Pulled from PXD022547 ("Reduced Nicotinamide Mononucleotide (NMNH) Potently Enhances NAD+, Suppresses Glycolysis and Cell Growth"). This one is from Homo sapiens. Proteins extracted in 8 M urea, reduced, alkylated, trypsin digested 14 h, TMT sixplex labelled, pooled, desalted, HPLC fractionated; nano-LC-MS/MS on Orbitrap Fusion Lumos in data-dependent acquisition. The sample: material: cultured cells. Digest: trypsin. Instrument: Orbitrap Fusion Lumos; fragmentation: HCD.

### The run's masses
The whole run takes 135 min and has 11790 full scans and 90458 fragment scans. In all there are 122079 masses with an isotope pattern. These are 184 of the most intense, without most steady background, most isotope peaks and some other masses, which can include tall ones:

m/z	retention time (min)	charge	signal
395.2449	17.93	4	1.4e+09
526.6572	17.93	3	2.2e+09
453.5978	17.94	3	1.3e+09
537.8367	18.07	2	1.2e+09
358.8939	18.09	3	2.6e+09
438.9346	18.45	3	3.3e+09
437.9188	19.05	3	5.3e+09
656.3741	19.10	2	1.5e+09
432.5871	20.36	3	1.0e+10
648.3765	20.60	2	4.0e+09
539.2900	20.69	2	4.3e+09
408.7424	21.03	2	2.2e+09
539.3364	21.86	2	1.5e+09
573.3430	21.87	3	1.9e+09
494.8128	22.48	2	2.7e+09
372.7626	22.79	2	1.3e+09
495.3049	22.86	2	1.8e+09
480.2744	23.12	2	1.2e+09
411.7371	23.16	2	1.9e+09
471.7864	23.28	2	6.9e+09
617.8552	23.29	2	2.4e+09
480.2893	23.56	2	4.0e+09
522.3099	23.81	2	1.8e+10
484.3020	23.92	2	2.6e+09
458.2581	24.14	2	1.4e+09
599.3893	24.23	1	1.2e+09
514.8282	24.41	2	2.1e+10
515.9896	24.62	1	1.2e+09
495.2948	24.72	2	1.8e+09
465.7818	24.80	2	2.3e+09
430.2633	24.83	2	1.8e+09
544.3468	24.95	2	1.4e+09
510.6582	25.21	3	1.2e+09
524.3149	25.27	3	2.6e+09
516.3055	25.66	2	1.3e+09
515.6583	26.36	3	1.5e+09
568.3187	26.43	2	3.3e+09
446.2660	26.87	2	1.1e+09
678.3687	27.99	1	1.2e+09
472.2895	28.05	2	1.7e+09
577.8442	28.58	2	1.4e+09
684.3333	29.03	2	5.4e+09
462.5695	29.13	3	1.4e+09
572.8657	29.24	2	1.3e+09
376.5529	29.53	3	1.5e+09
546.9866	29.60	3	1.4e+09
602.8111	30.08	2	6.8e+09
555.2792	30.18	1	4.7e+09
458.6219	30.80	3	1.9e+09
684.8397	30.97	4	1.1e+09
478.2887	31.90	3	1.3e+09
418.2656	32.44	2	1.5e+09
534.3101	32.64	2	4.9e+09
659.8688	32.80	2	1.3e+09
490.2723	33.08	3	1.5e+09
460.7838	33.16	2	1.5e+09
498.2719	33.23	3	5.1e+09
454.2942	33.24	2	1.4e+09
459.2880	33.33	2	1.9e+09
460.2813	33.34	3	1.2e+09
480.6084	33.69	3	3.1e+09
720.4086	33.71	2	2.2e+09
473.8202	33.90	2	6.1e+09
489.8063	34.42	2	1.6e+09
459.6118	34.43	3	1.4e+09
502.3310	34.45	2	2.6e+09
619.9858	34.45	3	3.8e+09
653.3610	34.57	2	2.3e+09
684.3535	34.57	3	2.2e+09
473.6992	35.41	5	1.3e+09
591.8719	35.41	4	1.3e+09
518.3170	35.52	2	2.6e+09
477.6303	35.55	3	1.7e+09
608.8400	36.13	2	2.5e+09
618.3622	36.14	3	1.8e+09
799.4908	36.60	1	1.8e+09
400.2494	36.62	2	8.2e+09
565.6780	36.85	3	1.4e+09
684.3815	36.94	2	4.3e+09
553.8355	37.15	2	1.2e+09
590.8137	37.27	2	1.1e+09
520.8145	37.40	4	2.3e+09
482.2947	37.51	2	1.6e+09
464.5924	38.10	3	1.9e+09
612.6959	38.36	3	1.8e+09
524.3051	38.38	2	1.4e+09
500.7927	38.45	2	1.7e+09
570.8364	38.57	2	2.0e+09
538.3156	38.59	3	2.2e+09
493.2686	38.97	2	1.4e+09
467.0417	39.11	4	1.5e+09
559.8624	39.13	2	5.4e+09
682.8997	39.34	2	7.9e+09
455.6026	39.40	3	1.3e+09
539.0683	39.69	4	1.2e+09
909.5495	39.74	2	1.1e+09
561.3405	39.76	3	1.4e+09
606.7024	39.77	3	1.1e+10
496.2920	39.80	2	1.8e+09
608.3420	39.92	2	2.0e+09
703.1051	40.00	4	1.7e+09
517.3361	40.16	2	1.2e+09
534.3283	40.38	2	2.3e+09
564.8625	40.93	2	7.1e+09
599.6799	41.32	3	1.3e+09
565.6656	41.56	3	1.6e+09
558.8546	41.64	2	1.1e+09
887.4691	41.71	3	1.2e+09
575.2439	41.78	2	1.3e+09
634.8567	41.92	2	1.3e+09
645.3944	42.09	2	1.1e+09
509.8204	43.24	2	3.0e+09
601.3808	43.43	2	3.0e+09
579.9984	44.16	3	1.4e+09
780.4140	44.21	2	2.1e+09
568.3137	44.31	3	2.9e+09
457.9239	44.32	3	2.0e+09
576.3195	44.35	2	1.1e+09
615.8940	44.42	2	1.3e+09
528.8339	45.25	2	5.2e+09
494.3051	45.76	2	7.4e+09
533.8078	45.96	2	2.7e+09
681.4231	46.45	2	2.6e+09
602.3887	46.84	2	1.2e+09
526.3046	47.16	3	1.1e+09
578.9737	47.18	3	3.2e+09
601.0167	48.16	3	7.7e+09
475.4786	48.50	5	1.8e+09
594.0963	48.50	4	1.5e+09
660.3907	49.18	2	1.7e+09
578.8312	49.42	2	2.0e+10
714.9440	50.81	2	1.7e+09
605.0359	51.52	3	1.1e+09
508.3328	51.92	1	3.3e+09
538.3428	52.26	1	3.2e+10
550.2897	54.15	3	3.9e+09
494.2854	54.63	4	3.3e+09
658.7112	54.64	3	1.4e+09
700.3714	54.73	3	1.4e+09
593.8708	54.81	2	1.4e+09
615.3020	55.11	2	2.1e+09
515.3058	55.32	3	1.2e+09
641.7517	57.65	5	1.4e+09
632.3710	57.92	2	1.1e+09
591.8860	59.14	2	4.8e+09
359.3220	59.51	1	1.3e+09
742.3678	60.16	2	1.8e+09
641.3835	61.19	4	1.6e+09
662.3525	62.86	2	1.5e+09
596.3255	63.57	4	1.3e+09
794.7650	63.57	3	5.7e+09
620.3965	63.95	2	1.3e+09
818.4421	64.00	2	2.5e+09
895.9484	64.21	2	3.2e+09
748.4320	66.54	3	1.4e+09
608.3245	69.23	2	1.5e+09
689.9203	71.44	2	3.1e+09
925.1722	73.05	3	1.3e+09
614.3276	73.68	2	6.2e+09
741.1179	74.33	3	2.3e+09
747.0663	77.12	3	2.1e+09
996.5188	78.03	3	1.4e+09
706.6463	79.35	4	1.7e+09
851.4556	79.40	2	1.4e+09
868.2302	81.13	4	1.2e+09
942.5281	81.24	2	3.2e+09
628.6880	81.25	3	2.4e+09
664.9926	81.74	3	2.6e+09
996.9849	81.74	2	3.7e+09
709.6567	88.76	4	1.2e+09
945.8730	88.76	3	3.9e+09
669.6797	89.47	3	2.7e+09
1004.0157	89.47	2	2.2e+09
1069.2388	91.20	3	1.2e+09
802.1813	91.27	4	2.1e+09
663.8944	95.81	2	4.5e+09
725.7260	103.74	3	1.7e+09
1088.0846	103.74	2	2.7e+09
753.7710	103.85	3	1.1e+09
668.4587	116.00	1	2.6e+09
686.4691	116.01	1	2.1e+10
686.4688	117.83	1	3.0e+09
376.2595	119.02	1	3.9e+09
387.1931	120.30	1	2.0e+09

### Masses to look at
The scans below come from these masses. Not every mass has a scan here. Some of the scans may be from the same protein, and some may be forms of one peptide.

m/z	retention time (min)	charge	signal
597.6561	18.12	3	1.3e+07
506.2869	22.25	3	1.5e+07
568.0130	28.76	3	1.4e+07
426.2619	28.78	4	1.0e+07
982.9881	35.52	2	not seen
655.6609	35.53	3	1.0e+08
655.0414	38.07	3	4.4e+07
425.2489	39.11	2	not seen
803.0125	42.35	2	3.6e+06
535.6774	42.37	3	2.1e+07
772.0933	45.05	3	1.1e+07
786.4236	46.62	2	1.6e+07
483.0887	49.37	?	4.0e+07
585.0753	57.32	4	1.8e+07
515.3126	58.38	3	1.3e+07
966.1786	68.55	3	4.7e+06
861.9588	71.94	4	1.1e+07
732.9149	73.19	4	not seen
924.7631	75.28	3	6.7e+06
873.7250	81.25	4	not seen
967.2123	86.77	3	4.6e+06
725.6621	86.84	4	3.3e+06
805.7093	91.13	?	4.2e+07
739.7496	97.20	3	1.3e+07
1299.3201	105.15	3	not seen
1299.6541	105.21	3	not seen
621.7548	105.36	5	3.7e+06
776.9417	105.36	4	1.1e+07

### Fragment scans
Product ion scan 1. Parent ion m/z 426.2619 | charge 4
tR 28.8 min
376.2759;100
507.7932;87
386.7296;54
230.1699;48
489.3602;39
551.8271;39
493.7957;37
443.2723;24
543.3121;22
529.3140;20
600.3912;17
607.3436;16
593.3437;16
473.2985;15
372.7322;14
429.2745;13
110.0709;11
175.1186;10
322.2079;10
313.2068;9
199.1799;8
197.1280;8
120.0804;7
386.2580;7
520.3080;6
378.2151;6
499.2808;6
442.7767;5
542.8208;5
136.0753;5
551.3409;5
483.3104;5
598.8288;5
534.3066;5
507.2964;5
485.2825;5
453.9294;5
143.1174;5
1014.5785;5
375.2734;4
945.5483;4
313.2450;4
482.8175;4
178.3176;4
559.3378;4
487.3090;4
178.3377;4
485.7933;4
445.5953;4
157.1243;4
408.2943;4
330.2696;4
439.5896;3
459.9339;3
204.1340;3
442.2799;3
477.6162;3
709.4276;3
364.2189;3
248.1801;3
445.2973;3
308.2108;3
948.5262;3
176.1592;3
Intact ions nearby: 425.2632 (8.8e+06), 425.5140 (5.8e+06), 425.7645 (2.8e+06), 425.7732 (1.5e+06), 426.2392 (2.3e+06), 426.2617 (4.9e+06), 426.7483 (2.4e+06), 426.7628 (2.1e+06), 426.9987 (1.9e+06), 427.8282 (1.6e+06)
Matched peaks: whole tag 230.1699; b3-H2O++ 313.2068; b3++ 322.2079; y1 376.2759; b4-NH3++ 378.2151; b4++ 386.7296; b5++ 443.2723; int. K[+229.1629]E 487.3090; y2 489.3602; b6-NH3++ 499.2808; b6++ 507.7932; b7-H2O++ 534.3066; b7++ 543.3121; b8-NH3++ 598.8288; y3-NH3 600.3912; b8++ 607.3436; b6 1014.5785
Peptide: RK[+229.1629]EEIEAQIK[+229.1629]
ID confidence: 0.99
Other candidates: none in contention

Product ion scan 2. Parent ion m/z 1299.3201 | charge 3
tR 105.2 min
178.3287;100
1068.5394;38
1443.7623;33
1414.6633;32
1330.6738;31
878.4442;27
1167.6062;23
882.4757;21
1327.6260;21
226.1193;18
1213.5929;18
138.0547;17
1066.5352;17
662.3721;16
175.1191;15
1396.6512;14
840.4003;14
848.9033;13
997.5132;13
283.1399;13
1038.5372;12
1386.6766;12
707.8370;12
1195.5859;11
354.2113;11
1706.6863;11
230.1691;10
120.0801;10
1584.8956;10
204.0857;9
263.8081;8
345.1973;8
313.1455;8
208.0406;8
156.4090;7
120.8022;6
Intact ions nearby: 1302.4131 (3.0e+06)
Matched peaks: imm F 120.0801; y1 175.1191; int. PQ 226.1193; whole tag 230.1691; int. PQG 283.1399; b1 345.1973; b4 662.3721; b6 878.4442; y7 882.4757; y8 997.5132; b8 1066.5352; y9 1068.5394; y10 1167.6062; b9-H2O 1195.5859; b9 1213.5929; b10 1327.6260; y11 1330.6738; a11 1386.6766; b11-H2O 1396.6512; b11 1414.6633; y12 1443.7623
Peptide: [+229.1629]-DGIFSESTFNSPQGVAIMNNIIYVADTENHLIR at M+1
ID confidence: 0.75
Other candidates: [+229.1629]-DGIFSESTFNSPQGVAIMN[+0.9840]NIIYVADTENHLIR 0.10; [+229.1629]-DGIFSESTFNSPQGVAIMNN[+0.9840]IIYVADTENHLIR 0.05

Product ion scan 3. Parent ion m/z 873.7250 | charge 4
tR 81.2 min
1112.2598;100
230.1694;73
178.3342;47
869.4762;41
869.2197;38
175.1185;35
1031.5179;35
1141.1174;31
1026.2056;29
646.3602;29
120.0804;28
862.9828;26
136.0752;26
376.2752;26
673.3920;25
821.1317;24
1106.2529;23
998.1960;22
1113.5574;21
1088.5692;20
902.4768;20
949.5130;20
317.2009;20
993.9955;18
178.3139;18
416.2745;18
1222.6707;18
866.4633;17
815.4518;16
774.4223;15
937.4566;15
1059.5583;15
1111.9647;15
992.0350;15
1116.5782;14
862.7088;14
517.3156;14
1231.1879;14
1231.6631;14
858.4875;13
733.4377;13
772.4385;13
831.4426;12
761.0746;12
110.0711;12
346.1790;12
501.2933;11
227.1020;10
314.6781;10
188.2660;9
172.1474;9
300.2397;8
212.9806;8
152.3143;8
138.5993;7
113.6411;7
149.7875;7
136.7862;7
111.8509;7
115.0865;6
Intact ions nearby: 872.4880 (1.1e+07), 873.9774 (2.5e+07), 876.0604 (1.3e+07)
Matched peaks: imm Y 136.0752; y1 175.1185; whole tag 230.1694; b1 317.2009; b2 416.2745; b3 517.3156; b4 646.3602; y16+++ 673.3920; b5 774.4223; y20+++ 821.1317; b6 831.4426; prec-H2O++++ 869.2197; prec-NH3++++ 869.4762; b7 902.4768; b15++ 937.4566; y24+++ 949.5130; b16++ 993.9955; y26+++ 1026.2056; b8 1031.5179; y20-NH3++ 1222.6707; y20++ 1231.1879
Peptide: [+229.1629]-SVTEQGAELSNEERNLLSVAYK[+229.1629]NVVGAR
ID confidence: 0.90
Other candidates: none in contention

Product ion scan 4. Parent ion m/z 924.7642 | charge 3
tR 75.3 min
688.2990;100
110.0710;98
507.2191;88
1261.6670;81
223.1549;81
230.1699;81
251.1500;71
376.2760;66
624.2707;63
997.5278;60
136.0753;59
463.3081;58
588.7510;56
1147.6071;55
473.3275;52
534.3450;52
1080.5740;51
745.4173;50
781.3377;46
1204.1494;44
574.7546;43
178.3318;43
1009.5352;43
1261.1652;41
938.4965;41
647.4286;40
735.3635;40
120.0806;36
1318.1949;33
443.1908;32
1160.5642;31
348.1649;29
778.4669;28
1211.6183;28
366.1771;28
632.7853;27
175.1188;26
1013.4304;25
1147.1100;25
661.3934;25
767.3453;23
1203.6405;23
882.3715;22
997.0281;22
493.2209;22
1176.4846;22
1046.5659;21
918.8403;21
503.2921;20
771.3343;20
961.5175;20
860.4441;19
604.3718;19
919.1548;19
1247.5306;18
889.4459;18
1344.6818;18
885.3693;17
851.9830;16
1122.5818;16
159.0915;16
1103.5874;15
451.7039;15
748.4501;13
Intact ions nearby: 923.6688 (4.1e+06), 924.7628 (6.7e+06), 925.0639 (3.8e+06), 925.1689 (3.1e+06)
Matched peaks: imm H 110.0710; imm Y 136.0753; imm W 159.0915; y2-H2O++ 223.1549; whole tag 230.1699; y1 376.2760; b5++ 443.1908; y2 463.3081; b6++ 507.2191; y3 534.3450; b7++ 588.7510; b8++ 624.2707; y4 647.4286; b9++ 688.2990; b4 771.3343; y5 778.4669; b10++ 781.3377; b12++ 882.3715; b5 885.3693; y6 938.4965; y7 1009.5352; b6 1013.4304; y8 1080.5740; b7 1176.4846; y9 1211.6183; b8 1247.5306
Peptide: [+229.1629]-C[+57.0215]DHENQYAQWMAAC[+57.0215]MLASK[+229.1629]
ID confidence: 0.99
Other candidates: none in contention

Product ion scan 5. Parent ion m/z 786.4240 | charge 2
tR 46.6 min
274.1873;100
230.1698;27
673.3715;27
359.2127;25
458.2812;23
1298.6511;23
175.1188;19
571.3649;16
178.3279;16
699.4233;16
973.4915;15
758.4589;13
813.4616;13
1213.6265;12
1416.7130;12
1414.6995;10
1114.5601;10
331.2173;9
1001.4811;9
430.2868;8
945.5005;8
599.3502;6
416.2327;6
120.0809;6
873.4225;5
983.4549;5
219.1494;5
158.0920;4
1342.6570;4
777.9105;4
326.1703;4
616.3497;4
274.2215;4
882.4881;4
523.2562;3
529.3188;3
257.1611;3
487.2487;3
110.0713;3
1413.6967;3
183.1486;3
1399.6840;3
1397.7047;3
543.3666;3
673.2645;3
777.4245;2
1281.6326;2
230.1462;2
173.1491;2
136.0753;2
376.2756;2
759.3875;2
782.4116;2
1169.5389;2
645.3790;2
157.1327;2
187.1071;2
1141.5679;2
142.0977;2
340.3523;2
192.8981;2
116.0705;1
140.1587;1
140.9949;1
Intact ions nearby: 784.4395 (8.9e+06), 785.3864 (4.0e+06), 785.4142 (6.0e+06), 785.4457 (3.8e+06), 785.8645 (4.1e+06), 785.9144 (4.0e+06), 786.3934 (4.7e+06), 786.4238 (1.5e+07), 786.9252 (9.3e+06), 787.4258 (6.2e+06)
Matched peaks: y1-NH3 158.0920; y1 175.1188; whole tag 230.1698; y2-NH3 257.1611; y2 274.1873; int. PID 326.1703; a1 331.2173; b1 359.2127; a2 430.2868; b2 458.2812; a3 543.3666; b3 571.3649; y5 599.3502; b4 699.4233; y6 759.3875; prec-H2O++ 777.4245; prec-NH3++ 777.9105; b5 813.4616; y7 873.4225; a6 945.5005; b6 973.4915; y8 1001.4811; y9 1114.5601; y10 1213.6265; b9-NH3 1281.6326; b9 1298.6511
Peptide: [+229.1629]-EVIQNC[+57.0215]PIDVR
ID confidence: 0.99
Other candidates: none in contention

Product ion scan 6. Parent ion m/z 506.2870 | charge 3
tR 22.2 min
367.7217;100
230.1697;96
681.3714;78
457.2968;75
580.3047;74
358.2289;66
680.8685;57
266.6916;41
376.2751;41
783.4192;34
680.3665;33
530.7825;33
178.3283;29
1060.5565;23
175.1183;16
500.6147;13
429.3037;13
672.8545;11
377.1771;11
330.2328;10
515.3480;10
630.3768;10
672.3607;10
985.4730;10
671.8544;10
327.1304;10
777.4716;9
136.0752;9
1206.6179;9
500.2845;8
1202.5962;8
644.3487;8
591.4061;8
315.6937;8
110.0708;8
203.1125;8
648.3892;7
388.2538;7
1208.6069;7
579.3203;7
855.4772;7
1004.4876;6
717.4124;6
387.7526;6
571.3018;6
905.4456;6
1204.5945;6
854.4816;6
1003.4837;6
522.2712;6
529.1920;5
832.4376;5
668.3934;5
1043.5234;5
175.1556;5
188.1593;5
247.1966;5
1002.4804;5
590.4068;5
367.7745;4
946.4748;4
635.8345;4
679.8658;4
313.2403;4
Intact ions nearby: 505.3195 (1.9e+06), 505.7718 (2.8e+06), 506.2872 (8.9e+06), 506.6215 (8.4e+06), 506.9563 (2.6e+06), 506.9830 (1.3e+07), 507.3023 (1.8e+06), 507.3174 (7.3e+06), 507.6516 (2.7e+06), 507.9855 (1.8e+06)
Matched peaks: whole tag 230.1697; y2++ 266.6916; y3-NH3++ 315.6937; int. PND 327.1304; a1 330.2328; b1 358.2289; y4++ 367.7217; y1 376.2751; a2 429.3037; b2 457.2968; prec-H2O+++ 500.2845; prec-NH3+++ 500.6147; y2-NH3 515.3480; y7-NH3++ 522.2712; int. PNDSD 529.1920; y7++ 530.7825; y3-NH3 630.3768; b4 668.3934; y4-NH3 717.4124; b5 783.4192; y5-NH3 832.4376; y6-NH3 946.4748; b7 985.4730; y7-NH3 1043.5234; y7 1060.5565
Peptide: [+229.1629]-QVPNDSDRK[+229.1629]
ID confidence: 0.99
Other candidates: none in contention

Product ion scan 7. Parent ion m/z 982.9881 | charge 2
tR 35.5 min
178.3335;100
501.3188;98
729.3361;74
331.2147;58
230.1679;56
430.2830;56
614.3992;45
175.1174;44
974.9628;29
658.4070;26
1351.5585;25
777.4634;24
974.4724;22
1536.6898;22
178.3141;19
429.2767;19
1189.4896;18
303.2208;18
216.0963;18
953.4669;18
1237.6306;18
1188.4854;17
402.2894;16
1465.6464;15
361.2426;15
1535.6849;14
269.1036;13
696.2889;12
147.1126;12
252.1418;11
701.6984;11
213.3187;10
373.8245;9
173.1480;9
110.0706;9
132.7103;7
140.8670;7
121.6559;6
Matched peaks: imm H 110.0706; y1 175.1174; whole tag 230.1679; int. MH 269.1036; a1 303.2208; b1 331.2147; a2 402.2894; b2 430.2830; b3 501.3188; b4 614.3992; y6 729.3361; b5 777.4634; prec-NH3++ 974.4724; y10 1188.4854; y10 isotope 1189.4896; y11 1351.5585; y13 1535.6849; y13 isotope 1536.6898
Peptide: [+229.1629]-TVAIYSEQDTGQMHR
ID confidence: 0.99
Other candidates: none in contention

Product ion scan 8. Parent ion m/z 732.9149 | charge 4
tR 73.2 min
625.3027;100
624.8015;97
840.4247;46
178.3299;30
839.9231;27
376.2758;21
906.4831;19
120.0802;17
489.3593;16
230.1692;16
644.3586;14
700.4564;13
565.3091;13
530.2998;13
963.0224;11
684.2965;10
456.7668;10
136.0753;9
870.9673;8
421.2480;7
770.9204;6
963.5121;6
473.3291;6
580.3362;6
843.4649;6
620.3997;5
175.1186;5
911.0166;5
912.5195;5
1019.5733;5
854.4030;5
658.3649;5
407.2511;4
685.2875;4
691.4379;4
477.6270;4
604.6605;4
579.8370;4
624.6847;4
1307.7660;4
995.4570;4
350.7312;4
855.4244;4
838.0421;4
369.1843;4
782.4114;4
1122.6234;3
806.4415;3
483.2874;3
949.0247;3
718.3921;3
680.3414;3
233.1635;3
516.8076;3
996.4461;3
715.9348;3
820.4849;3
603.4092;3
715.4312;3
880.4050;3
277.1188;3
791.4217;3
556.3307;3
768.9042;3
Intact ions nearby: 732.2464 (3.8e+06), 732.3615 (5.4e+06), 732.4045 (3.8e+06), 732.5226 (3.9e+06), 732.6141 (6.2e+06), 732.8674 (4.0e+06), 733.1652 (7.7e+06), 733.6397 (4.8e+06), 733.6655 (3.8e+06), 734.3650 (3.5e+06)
Matched peaks: imm Y 136.0753; whole tag 230.1692; y1 376.2758; y2 489.3593; b15+++ 604.6605; y3 620.3997; b10++ 658.3649; y4 691.4379; b12++ 770.9204; b13++ 806.4415; y5 820.4849; b14++ 870.9673; b15++ 906.4831; b16++ 963.0224; b17++ 1019.5733
Peptide: IRGQEK[+229.1629]GPGYPQAEALLAEAMLK[+229.1629]
ID confidence: 0.99
Other candidates: none in contention

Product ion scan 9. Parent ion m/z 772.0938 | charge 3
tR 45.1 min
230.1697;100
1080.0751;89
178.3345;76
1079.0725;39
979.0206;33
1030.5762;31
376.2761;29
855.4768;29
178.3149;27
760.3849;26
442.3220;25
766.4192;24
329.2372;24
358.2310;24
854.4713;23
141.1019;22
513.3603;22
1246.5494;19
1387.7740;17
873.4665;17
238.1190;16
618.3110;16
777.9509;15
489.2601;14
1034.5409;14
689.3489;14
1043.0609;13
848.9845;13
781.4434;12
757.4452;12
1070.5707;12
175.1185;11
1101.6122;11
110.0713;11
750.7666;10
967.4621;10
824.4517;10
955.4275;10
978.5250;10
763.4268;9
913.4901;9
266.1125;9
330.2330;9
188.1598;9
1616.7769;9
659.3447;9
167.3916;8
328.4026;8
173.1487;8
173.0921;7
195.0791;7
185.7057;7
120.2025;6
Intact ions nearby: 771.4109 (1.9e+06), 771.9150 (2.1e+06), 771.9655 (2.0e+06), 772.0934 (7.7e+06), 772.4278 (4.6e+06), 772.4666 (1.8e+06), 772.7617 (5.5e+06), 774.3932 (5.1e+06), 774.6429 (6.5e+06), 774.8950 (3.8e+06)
Matched peaks: whole tag 230.1697; a1 330.2330; b1 358.2310; y1 376.2761; b2 489.2601; b3 618.3110; b4 689.3489; b5 760.3849; y4-H2O 763.4268; prec-NH3+++ 766.4192; y9++ 777.9509; y4 781.4434; b11++ 824.4517; y11++ 848.9845; b6 873.4665; y12++ 913.4901; y13++ 979.0206; b9-NH3 1387.7740
Peptide: [+229.1629]-QMEAALSSK[+229.1629]ENYQK[+229.1629]
ID confidence: 0.99
Other candidates: none in contention

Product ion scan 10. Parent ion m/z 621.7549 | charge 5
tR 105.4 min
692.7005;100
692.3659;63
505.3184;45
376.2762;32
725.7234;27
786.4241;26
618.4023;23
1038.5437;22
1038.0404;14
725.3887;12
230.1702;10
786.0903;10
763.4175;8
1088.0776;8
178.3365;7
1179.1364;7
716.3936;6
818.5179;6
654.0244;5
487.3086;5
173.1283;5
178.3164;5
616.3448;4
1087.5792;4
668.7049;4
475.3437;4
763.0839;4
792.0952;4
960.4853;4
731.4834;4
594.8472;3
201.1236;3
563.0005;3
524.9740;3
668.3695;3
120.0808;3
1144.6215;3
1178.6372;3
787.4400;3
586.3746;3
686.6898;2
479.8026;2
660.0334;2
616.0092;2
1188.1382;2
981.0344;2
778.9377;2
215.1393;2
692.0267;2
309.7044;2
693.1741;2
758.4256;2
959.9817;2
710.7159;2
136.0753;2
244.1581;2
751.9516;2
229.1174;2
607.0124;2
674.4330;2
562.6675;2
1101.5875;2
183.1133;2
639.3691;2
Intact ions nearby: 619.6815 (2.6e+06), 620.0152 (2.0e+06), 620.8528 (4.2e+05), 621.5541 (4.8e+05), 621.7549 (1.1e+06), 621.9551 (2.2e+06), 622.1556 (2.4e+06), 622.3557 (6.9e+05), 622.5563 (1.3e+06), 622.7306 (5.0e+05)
Matched peaks: int. LS-CO 173.1283; int. LS-H2O 183.1133; int. LS 201.1236; int. DI 229.1174; whole tag 230.1702; y2-H2O++ 244.1581; y3++ 309.7044; y1 376.2762; b4++ 479.8026; y2-H2O 487.3086; y2 505.3184; b9+++ 524.9740; b10+++ 562.6675; b10+++ isotope 563.0005; b6++ 594.8472; b11+++ 616.0092; b11+++ isotope 616.3448; y3 618.4023; b12+++ 654.0244; b13+++ 692.3659; b13+++ isotope 692.7005; y16+++ 716.3936; b14+++ 725.3887; b14+++ isotope 725.7234; y4 731.4834; b15+++ 763.0839; b15+++ isotope 763.4175; b16+++ 792.0952; y5 818.5179; b13++ 1038.0404; b13++ isotope 1038.5437; b14++ 1087.5792; b14++ isotope 1088.0776; b16-H2O++ 1178.6372; b16-H2O++ isotope 1179.1364
Peptide: [+229.1629]-EK[+229.1629]IETELRDIC[+57.0215]NDVLSLLEK[+229.1629]
ID confidence: 0.99
Other candidates: none in contention

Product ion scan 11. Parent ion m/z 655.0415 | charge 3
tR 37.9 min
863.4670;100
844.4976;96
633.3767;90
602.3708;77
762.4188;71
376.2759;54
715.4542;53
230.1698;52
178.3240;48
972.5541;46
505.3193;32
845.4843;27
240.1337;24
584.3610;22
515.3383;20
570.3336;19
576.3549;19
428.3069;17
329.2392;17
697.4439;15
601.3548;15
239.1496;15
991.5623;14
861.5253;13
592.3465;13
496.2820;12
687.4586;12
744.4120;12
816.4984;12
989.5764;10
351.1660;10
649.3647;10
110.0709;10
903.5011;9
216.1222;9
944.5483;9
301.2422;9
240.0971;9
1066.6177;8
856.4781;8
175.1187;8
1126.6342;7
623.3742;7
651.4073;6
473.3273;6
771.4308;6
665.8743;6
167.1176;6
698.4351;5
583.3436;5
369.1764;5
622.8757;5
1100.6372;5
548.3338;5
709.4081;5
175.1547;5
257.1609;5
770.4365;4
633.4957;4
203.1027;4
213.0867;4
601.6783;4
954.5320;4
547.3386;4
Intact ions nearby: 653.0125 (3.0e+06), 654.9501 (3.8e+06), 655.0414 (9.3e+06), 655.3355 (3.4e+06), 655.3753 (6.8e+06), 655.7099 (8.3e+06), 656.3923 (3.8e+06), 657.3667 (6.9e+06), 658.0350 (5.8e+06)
Matched peaks: whole tag 230.1698; y1 376.2759; y2 505.3193; y3 576.3549; b9-H2O++ 592.3465; b9++ 601.3548; y4 633.3767; prec-NH3+++ 649.3647; b10++ 665.8743; y5-H2O 744.4120; y5 762.4188; y6 863.4670
Peptide: VVSSIEQK[+229.1629]TEGAEK[+229.1629]
ID confidence: 0.90
Other candidates: none in contention

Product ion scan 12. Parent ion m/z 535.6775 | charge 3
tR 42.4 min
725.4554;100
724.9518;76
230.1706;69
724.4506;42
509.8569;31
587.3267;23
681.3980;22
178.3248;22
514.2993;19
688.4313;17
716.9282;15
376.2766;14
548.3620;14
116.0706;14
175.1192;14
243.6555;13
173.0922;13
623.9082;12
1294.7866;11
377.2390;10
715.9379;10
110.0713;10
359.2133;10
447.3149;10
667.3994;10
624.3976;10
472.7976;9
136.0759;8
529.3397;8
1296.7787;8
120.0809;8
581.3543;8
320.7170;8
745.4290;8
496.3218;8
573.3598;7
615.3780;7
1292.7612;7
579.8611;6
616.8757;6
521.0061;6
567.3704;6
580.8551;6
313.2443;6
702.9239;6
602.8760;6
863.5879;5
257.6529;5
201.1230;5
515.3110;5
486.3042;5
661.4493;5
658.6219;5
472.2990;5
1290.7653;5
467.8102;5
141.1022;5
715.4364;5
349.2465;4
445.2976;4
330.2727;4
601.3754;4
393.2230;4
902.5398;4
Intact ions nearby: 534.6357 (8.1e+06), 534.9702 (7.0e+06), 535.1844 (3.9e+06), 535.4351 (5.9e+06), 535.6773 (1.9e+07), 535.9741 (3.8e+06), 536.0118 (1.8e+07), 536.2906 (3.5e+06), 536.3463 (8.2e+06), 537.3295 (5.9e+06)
Matched peaks: whole tag 230.1706; b1 359.2133; y1 376.2766; y2 447.3149; b2 472.2990; b4++ 472.7976; y5++ 509.8569; b5++ 529.3397; y3 548.3620; y6++ 567.3704; b6++ 579.8611; b3 587.3267; b7++ 615.3780; y7++ 623.9082; y4 661.4493
Peptide: [+229.1629]-ELDK[+229.1629]ITAK[+229.1629]
ID confidence: 0.99
Other candidates: none in contention

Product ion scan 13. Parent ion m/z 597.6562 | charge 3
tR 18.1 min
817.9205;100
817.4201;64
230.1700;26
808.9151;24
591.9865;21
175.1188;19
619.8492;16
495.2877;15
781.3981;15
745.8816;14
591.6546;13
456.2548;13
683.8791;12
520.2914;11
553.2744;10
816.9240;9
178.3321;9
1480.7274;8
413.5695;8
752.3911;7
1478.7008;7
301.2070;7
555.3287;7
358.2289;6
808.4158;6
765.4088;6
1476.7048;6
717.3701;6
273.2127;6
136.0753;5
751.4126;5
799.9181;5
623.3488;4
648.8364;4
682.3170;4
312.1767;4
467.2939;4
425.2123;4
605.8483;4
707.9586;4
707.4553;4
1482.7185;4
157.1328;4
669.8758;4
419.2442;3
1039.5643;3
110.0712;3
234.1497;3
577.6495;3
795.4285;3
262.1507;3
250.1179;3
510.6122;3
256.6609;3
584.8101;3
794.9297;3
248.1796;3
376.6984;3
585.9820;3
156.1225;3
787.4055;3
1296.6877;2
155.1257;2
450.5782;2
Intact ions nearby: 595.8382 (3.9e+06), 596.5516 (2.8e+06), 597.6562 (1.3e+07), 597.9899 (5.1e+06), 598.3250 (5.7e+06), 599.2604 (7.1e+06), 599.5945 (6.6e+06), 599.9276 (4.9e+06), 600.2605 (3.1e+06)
Matched peaks: imm H 110.0712; imm Y 136.0753; y1 175.1188; whole tag 230.1700; y2 262.1507; a1 273.2127; b1 301.2070; b4++ 312.1767; b2 358.2289; b5++ 376.6984; y3 425.2123; a3 467.2939; b3 495.2877; y6++ 520.2914; y4 553.2744; b6++ 555.3287; y7++ 584.8101; prec-H2O+++ 591.6546; prec-NH3+++ 591.9865; b7++ 619.8492; b4 623.3488; y8++ 648.8364; y5 682.3170; b8++ 683.8791; y9++ 717.3701; y10++ 745.8816; b5 752.3911; b9++ 765.4088; b10-H2O++ 799.9181; b10++ 808.9151; y6 1039.5643; y8 1296.6877
Peptide: [+229.1629]-AGHQEK[+229.1629]EQYSR
ID confidence: 0.99
Other candidates: none in contention

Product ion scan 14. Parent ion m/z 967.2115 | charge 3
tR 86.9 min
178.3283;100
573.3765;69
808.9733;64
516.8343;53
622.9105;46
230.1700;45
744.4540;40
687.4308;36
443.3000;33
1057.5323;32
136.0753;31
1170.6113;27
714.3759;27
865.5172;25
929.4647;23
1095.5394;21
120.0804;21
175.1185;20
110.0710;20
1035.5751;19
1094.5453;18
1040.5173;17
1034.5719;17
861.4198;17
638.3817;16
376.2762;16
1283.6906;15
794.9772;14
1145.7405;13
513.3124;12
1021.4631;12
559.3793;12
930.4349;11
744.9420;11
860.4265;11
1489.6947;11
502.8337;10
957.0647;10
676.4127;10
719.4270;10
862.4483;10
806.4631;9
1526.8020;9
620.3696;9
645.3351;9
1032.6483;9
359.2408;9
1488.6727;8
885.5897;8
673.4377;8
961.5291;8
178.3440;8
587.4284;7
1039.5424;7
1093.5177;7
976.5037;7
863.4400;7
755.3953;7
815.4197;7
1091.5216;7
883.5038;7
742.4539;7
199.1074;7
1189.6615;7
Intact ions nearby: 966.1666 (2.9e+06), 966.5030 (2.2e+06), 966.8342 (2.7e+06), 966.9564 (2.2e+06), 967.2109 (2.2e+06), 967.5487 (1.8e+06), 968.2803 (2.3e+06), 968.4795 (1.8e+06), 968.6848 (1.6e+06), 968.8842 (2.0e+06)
Matched peaks: imm F 120.0804; y1 175.1185; int. TP 199.1074; whole tag 230.1700; y3 359.2408; b4++ 443.3000; b5++ 516.8343; b6++ 573.3765; b1 587.4284; b7++ 622.9105; b8++ 687.4308; y6 714.3759; b9++ 744.4540; b10++ 808.9733; y7 815.4197; b11++ 865.5172; b4 885.5897; y8 929.4647; prec-NH3+++ 961.5291; b5 1032.6483; y9 1057.5323; b6 1145.7405; y10 1170.6113; y11 1283.6906
Peptide: [+229.1629]-K[+229.1629]GIQFLVENELLQNTPEEIAR
ID confidence: 0.99
Other candidates: none in contention
Another precursor seems to contribute: [+229.1629]-AAFTVSLDPGPLEQFPHSMEPQLR/3 at m/z 966.17, with y4 513.3124; b5 719.4270; b6 806.4631; y7 860.4265; b8 1034.5719; y9 1094.5453

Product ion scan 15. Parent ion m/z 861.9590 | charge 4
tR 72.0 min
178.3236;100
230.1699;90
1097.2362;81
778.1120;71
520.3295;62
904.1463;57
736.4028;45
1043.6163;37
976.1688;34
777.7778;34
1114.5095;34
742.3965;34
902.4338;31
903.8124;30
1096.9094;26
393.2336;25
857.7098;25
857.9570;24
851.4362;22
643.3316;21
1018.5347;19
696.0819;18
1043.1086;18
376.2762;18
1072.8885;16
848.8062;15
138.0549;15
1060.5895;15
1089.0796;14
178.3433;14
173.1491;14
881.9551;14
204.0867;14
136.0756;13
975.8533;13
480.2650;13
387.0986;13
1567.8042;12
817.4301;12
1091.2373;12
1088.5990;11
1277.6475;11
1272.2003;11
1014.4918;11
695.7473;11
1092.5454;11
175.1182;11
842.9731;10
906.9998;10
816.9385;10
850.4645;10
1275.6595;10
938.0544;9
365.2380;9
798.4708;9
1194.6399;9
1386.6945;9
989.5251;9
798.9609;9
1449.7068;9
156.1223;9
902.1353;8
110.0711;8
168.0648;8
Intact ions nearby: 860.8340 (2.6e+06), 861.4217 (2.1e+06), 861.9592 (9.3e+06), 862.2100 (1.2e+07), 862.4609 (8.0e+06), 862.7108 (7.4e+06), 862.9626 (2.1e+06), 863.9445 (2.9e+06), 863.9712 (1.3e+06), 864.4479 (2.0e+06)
Matched peaks: imm Y 136.0756; whole tag 230.1699; a1 365.2380; y1 376.2762; b1 393.2336; b2 480.2650; y3 520.3295; b3 643.3316; y5 736.4028; b4 742.3965; y14+++ 777.7778; y14+++ isotope 778.1120; y10++ 816.9385; y6 851.4362; prec-NH3++++ 857.7098; prec-NH3++++ isotope 857.9570; b5 902.4338; b16+++ 903.8124; b16+++ isotope 904.1463; y7 1014.4918; b7 1114.5095; y16++ 1272.2003
Peptide: [+229.1629]-YSYVC[+57.0215]PDLVK[+229.1629]EFNK[+229.1629]YDTDGSK[+229.1629]
ID confidence: 0.99
Other candidates: none in contention

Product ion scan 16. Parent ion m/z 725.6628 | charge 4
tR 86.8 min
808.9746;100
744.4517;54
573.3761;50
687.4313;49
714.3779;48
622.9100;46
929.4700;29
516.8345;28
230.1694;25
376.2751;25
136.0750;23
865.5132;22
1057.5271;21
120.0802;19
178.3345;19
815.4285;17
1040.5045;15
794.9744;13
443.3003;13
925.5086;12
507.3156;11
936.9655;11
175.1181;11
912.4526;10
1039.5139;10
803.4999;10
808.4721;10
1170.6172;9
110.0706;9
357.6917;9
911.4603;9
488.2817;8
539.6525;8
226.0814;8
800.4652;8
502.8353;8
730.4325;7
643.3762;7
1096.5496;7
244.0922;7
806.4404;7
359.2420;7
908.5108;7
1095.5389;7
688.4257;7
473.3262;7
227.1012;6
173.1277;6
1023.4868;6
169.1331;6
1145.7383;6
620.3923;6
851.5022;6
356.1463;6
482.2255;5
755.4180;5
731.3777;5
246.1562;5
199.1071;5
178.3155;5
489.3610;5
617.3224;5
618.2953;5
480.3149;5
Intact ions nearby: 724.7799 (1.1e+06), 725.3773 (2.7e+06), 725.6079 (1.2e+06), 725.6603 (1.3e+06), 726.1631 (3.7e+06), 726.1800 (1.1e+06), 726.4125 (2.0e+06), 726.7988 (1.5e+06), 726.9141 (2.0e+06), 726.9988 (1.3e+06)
The same neutral mass as scan 14, at another charge and at about the same time. Shared peaks include that scan's b11++, y1, y3, y6, y7, y8, y9 and y10.
Matched peaks: imm F 120.0802; y1 175.1181; int. TP 199.1071; int. EN-H2O 226.0814; int. PE 227.1012; whole tag 230.1694; int. EN 244.0922; y2 246.1562; int. PEE 356.1463; y6++ 357.6917; y3 359.2420; b4++ 443.3003; y4 488.2817; b5++ 516.8345; b6++ 573.3761; y5 617.3224; b7++ 622.9100; b8++ 687.4313; y6 714.3779; b9++ 744.4517; b10-NH3++ 800.4652; b10++ 808.9746; y7 815.4285; b11++ 865.5132; y8-H2O 911.4603; y8 929.4700; y9-H2O 1039.5139; y9-NH3 1040.5045; y9 1057.5271; b6 1145.7383; y10 1170.6172
Peptide: [+229.1629]-K[+229.1629]GIQFLVENELLQNTPEEIAR
ID confidence: 0.99
Other candidates: none in contention

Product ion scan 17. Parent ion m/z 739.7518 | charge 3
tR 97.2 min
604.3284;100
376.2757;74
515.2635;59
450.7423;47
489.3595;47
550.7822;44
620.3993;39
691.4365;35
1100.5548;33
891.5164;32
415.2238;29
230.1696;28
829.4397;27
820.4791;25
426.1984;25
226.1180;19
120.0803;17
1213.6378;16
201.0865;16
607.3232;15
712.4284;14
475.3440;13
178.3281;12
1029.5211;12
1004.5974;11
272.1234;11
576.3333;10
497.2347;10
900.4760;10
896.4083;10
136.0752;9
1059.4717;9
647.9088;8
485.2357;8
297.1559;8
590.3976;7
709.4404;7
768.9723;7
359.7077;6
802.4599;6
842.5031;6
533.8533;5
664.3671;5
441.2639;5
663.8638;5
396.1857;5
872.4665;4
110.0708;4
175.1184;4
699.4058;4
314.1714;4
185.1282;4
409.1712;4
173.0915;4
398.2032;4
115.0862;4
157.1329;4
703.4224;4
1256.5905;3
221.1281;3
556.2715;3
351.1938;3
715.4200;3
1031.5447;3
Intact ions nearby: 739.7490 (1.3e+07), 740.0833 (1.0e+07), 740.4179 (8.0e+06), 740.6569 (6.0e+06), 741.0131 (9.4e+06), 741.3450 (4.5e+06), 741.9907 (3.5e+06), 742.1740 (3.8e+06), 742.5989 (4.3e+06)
Against scan 8, this peptide measures about 711.40 Da lighter. The peaks in common include that scan's y1, y2, y3, y4 and y5.
Matched peaks: imm Y 136.0752; int. AL-CO 157.1329; int. AE-CO 173.0915; int. AL 185.1282; int. AE 201.0865; int. PQ 226.1180; whole tag 230.1696; int. AEA 272.1234; int. PQA 297.1559; int. EAL 314.1714; y1 376.2757; int. PQAE 426.1984; b3 441.2639; y2 489.3595; int. PQAEA 497.2347; a4 576.3333; b4 604.3284; y3 620.3993; y4 691.4365; y5 820.4791; b6 829.4397; y6 891.5164; b7 900.4760; y7 1004.5974; b8 1029.5211; b9 1100.5548; b10 1213.6378
Peptide: [+229.1629]-GPGYPQAEALLAEAMLK[+229.1629]
ID confidence: 0.99
Other candidates: none in contention

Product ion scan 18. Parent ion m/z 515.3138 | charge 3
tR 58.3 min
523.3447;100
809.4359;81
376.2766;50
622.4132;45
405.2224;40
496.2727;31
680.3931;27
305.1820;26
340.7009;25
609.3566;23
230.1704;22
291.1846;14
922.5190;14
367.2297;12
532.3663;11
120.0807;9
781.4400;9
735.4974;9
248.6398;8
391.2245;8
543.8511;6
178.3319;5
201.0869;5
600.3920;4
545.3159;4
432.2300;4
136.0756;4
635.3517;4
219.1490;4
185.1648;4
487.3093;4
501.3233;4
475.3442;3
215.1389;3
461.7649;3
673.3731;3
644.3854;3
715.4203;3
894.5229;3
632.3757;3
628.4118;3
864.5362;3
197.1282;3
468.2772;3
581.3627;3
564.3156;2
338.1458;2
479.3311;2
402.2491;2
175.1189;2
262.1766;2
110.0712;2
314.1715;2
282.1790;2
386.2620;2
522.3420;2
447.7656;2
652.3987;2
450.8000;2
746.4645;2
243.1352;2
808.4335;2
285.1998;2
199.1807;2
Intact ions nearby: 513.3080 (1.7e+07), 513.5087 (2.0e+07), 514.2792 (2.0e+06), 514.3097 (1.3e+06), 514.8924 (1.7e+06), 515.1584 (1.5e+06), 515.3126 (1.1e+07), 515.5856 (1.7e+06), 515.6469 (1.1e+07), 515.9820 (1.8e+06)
Matched peaks: imm H 110.0712; imm F 120.0807; int. AE 201.0869; int. EL-CO 215.1389; whole tag 230.1704; int. EL 243.1352; b2++ 248.6398; y2++ 262.1766; b3++ 305.1820; int. ELA 314.1715; b4++ 340.7009; b1 367.2297; y1 376.2766; b5++ 405.2224; b6++ 461.7649; a2 468.2772; b2 496.2727; y2 523.3447; a3 581.3627; b3 609.3566; y3 622.4132; a4 652.3987; b4 680.3931; y4 735.4974; a5 781.4400; b5 809.4359; y5 864.5362; a6 894.5229; b6 922.5190
Peptide: [+229.1629]-HELAEIVFK[+229.1629]
ID confidence: 0.99
Other candidates: none in contention

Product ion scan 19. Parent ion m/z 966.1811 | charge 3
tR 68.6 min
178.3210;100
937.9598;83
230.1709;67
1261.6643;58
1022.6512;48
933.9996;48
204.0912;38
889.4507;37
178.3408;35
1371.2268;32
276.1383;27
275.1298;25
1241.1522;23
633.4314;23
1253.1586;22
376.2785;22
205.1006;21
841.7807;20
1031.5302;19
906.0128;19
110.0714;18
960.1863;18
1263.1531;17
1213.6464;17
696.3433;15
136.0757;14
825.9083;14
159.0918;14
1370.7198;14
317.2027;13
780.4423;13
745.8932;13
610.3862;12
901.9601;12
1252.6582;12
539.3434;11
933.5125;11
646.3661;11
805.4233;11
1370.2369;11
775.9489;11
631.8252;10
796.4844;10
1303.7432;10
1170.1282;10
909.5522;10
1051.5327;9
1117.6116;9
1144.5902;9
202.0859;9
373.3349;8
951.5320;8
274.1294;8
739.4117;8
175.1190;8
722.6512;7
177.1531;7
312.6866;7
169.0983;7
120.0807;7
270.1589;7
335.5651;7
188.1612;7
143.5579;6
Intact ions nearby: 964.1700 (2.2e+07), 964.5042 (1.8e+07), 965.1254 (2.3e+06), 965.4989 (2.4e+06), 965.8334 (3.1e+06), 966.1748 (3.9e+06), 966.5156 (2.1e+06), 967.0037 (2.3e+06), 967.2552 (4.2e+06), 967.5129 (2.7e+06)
Against scan 3, the neutral mass is about 595.35 Da lighter. Shared peaks include scan 3's b1, b4 and b8. Shifted by that mass, divided by the ion's charge: that scan's y20++ to 933.5125 (y14++ here).
Matched peaks: imm Y 136.0757; whole tag 230.1709; b1 317.2027; y1 376.2785; y2 539.3434; y3 610.3862; b4 646.3661; y5 796.4844; y14++ 933.5125; b15++ 937.9598; prec-H2O+++ 960.1863; y7 1022.6512; b8 1031.5302; b10-H2O 1213.6464; y20++ 1241.1522
Peptide: [+229.1629]-SVTEQGAELSNEERN[+0.9840]LLSVAYK[+229.1629]
ID confidence: 0.60
Other candidates: [+229.1629]-SVTEQGAELSN[+0.9840]EERNLLSVAYK[+229.1629] 0.35

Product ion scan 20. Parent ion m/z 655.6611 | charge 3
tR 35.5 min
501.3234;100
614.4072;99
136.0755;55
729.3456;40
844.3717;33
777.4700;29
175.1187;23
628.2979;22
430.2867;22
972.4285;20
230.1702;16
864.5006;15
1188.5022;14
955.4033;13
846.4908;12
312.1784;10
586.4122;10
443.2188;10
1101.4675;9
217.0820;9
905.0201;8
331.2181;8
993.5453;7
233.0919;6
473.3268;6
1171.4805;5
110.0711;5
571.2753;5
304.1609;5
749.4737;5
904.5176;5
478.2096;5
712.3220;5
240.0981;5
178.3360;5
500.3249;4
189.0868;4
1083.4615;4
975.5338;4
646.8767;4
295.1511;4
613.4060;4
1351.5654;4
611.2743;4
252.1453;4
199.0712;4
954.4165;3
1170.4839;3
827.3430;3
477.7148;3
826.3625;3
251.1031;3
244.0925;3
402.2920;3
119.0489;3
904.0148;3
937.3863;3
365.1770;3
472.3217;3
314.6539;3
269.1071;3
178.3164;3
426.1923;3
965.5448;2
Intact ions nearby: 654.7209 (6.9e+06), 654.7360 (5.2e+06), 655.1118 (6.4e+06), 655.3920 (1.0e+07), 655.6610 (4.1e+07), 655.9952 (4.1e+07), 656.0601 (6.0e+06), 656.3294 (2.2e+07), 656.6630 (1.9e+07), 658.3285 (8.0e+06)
Same neutral mass as scan 7, at another charge and at about the same time. The peaks in common include that scan's b2, b3, b4, b5, y1, y6, y10 and y11.
Matched peaks: imm H 110.0711; imm Y 136.0755; y1 175.1187; int. SE-CO 189.0868; int. SE-H2O 199.0712; int. SE 217.0820; whole tag 230.1702; int. YS-H2O 233.0919; int. QD 244.0925; int. YS 251.1031; int. MH 269.1071; y2-NH3 295.1511; y2 312.1784; y5++ 314.6539; b1 331.2181; y6++ 365.1770; a2 402.2920; y3-NH3 426.1923; b2 430.2867; y3 443.2188; a3 473.3268; y8-H2O++ 477.7148; y8-NH3++ 478.2096; b3 501.3234; y4 571.2753; a4 586.4122; y5-NH3 611.2743; b4 614.4072; y5 628.2979; y6-NH3 712.3220; y6 729.3456; a5 749.4737; b5 777.4700; y7-H2O 826.3625; y7-NH3 827.3430; y7 844.3717; b6-H2O 846.4908; b6 864.5006; y8-H2O 954.4165; y8-NH3 955.4033; a7 965.5448; y8 972.4285; b7-H2O 975.5338; b7 993.5453; y9-H2O 1083.4615; y9 1101.4675; y10-H2O 1170.4839; y10-NH3 1171.4805; y10 1188.5022; y11 1351.5654
Peptide: [+229.1629]-TVAIYSEQDTGQMHR
ID confidence: 0.99
Other candidates: none in contention

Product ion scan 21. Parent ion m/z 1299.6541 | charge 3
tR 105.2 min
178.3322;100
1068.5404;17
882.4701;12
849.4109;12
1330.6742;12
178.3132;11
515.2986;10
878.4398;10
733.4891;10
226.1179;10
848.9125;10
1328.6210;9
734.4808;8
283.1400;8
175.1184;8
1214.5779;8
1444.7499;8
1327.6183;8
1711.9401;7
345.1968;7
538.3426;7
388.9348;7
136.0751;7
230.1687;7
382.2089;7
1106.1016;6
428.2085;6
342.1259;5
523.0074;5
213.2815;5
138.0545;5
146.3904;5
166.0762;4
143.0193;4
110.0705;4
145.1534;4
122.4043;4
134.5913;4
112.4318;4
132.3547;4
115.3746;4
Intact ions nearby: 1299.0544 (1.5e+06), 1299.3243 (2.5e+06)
Matched peaks: imm H 110.0705; imm Y 136.0751; y1 175.1184; whole tag 230.1687; int. PQG 283.1400; b1 345.1968; y6-H2O++ 382.2089; b3 515.2986; y4 538.3426; b6 878.4398; y7 882.4701; y9 1068.5404; b10 1327.6183; b10 isotope 1328.6210; y11 1330.6742
Peptide: [+229.1629]-DGIFSESTFNSPQGVAIMNNIIYVADTENHLIR at M+2
ID confidence: 0.50
Other candidates: [+229.1629]-DGIFSESTFN[+0.9840]SPQGVAIMNNIIYVADTENHLIR at M+1 0.15; [+229.1629]-DGIFSESTFNSPQGVAIMNN[+0.9840]IIYVADTENHLIR at M+1 0.10; [+229.1629]-DGIFSESTFNSPQGVAIMN[+0.9840]NIIYVADTENHLIR at M+1 0.10

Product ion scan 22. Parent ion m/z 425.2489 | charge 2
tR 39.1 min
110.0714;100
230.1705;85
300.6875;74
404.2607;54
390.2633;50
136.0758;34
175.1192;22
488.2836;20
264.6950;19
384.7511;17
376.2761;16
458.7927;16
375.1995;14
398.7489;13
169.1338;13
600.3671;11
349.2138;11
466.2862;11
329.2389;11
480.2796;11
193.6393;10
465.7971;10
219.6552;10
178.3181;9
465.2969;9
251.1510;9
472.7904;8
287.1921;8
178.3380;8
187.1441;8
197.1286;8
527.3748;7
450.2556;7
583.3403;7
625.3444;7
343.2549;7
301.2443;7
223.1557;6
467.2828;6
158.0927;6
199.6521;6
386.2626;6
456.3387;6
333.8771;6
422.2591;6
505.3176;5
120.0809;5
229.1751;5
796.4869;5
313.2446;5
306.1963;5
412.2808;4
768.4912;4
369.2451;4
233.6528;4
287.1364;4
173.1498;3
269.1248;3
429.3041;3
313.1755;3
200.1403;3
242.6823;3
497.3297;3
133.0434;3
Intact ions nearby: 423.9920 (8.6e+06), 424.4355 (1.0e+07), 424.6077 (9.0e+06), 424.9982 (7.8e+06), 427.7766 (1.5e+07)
Matched peaks: none made
Peptide: none found

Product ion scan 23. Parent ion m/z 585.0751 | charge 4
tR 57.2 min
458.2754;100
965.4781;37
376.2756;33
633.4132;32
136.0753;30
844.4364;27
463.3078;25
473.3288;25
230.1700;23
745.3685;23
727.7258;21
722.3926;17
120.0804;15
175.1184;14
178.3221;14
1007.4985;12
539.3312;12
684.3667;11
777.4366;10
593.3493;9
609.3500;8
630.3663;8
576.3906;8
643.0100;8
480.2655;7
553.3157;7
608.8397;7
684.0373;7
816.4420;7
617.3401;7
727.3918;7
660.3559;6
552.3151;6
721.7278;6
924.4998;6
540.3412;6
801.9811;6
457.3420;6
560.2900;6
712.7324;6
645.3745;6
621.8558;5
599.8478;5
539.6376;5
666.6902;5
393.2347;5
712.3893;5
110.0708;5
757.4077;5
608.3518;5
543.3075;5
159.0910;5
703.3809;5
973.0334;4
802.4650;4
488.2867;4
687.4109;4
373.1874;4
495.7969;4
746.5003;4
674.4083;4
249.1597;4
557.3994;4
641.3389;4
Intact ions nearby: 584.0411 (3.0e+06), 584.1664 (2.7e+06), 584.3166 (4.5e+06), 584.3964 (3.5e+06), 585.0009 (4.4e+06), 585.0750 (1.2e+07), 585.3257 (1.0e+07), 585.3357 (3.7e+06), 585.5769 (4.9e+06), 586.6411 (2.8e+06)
Matched peaks: imm Y 136.0753; y1 175.1184; whole tag 230.1700; b1 393.2347; y9+++ 458.2754; b2 480.2655; y4 488.2867; y7-H2O++ 543.3075; y7++ 552.3151; b3 593.3493; b11+++ 617.3401; y8-NH3++ 621.8558; y8++ 630.3663; b12+++ 660.3559; b13+++ 684.0373; b13+++ isotope 684.3667; b14+++ 721.7278; b4 722.3926; b6 965.4781; y14++ 973.0334
Peptide: [+229.1629]-YSLEQDIREK[+229.1629]EEAIR
ID confidence: 0.99
Other candidates: none in contention

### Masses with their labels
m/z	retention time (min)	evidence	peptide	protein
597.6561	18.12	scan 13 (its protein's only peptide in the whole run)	[+229.1629]-AGHQEK[+229.1629]EQYSR	FAM76A (or a close relative) (rests on one peptide)
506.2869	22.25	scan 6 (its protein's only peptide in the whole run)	[+229.1629]-QVPNDSDRK[+229.1629]	LYRM2 (rests on one peptide)
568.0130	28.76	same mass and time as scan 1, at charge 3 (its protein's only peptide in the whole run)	RK[+229.1629]EEIEAQIK[+229.1629]	PSMD9 (rests on one peptide)
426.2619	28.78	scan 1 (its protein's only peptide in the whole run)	RK[+229.1629]EEIEAQIK[+229.1629]	PSMD9 (rests on one peptide)
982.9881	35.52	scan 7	[+229.1629]-TVAIYSEQDTGQMHR	PC
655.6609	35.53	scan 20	[+229.1629]-TVAIYSEQDTGQMHR	PC
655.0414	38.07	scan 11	VVSSIEQK[+229.1629]TEGAEK[+229.1629]	YWHAZ
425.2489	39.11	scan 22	unknown	-
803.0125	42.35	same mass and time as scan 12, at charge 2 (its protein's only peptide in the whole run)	[+229.1629]-ELDK[+229.1629]ITAK[+229.1629]	PWP2 (rests on one peptide)
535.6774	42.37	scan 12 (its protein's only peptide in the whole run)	[+229.1629]-ELDK[+229.1629]ITAK[+229.1629]	PWP2 (rests on one peptide)
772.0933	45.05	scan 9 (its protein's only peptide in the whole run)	[+229.1629]-QMEAALSSK[+229.1629]ENYQK[+229.1629]	MSRA (rests on one peptide)
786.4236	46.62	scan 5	[+229.1629]-EVIQNC[+57.0215]PIDVR	ACTR3 (or a close relative)
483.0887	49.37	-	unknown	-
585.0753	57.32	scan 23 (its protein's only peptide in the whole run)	[+229.1629]-YSLEQDIREK[+229.1629]EEAIR	EPS15L1 (rests on one peptide)
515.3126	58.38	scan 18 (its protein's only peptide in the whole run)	[+229.1629]-HELAEIVFK[+229.1629]	MRPS17 (rests on one peptide)
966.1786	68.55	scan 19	[+229.1629]-SVTEQGAELSNEERN[+0.9840]LLSVAYK[+229.1629] (site uncertain)	YWHAZ
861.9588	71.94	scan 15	[+229.1629]-YSYVC[+57.0215]PDLVK[+229.1629]EFNK[+229.1629]YDTDGSK[+229.1629]	ACTR3
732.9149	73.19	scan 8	IRGQEK[+229.1629]GPGYPQAEALLAEAMLK[+229.1629]	SH3GL2
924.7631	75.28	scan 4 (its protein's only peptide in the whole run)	[+229.1629]-C[+57.0215]DHENQYAQWMAAC[+57.0215]MLASK[+229.1629]	FERMT1 (rests on one peptide)
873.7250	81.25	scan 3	[+229.1629]-SVTEQGAELSNEERNLLSVAYK[+229.1629]NVVGAR	YWHAZ
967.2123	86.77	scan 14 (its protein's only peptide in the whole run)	[+229.1629]-K[+229.1629]GIQFLVENELLQNTPEEIAR	CYTH2 (rests on one peptide)
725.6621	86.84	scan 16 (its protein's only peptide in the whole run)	[+229.1629]-K[+229.1629]GIQFLVENELLQNTPEEIAR	CYTH2 (rests on one peptide)
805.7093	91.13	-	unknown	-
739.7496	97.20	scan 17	[+229.1629]-GPGYPQAEALLAEAMLK[+229.1629]	SH3GL2
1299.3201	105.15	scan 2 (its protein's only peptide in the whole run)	[+229.1629]-DGIFSESTFNSPQGVAIMNNIIYVADTENHLIR at M+1 (uncertain)	NHLRC2 (rests on one peptide)
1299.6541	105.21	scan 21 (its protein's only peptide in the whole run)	[+229.1629]-DGIFSESTFNSPQGVAIMNNIIYVADTENHLIR at M+2 (uncertain)	NHLRC2 (rests on one peptide)
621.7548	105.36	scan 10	[+229.1629]-EK[+229.1629]IETELRDIC[+57.0215]NDVLSLLEK[+229.1629]	YWHAZ
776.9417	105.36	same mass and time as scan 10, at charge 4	[+229.1629]-EK[+229.1629]IETELRDIC[+57.0215]NDVLSLLEK[+229.1629]	YWHAZ

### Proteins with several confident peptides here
- Scans 3, 10, 11 and 19: 4 peptides of 14-3-3 protein zeta/delta (YWHAZ, P63104). These scans cover residues 28-55, 61-74 and 84-103 of its 245 residues.
- Scans 5 and 15: 2 peptides of Actin-related protein 3 (ACTR3, P61158). These scans cover residues 231-251 and 302-312 of its 418 residues. 1 of the peptides could also come from a close relative.
- Scans 8 and 17: 2 peptides of Endophilin-A1 (SH3GL2, Q99962). These scans cover residues 77-99 of its 352 residues.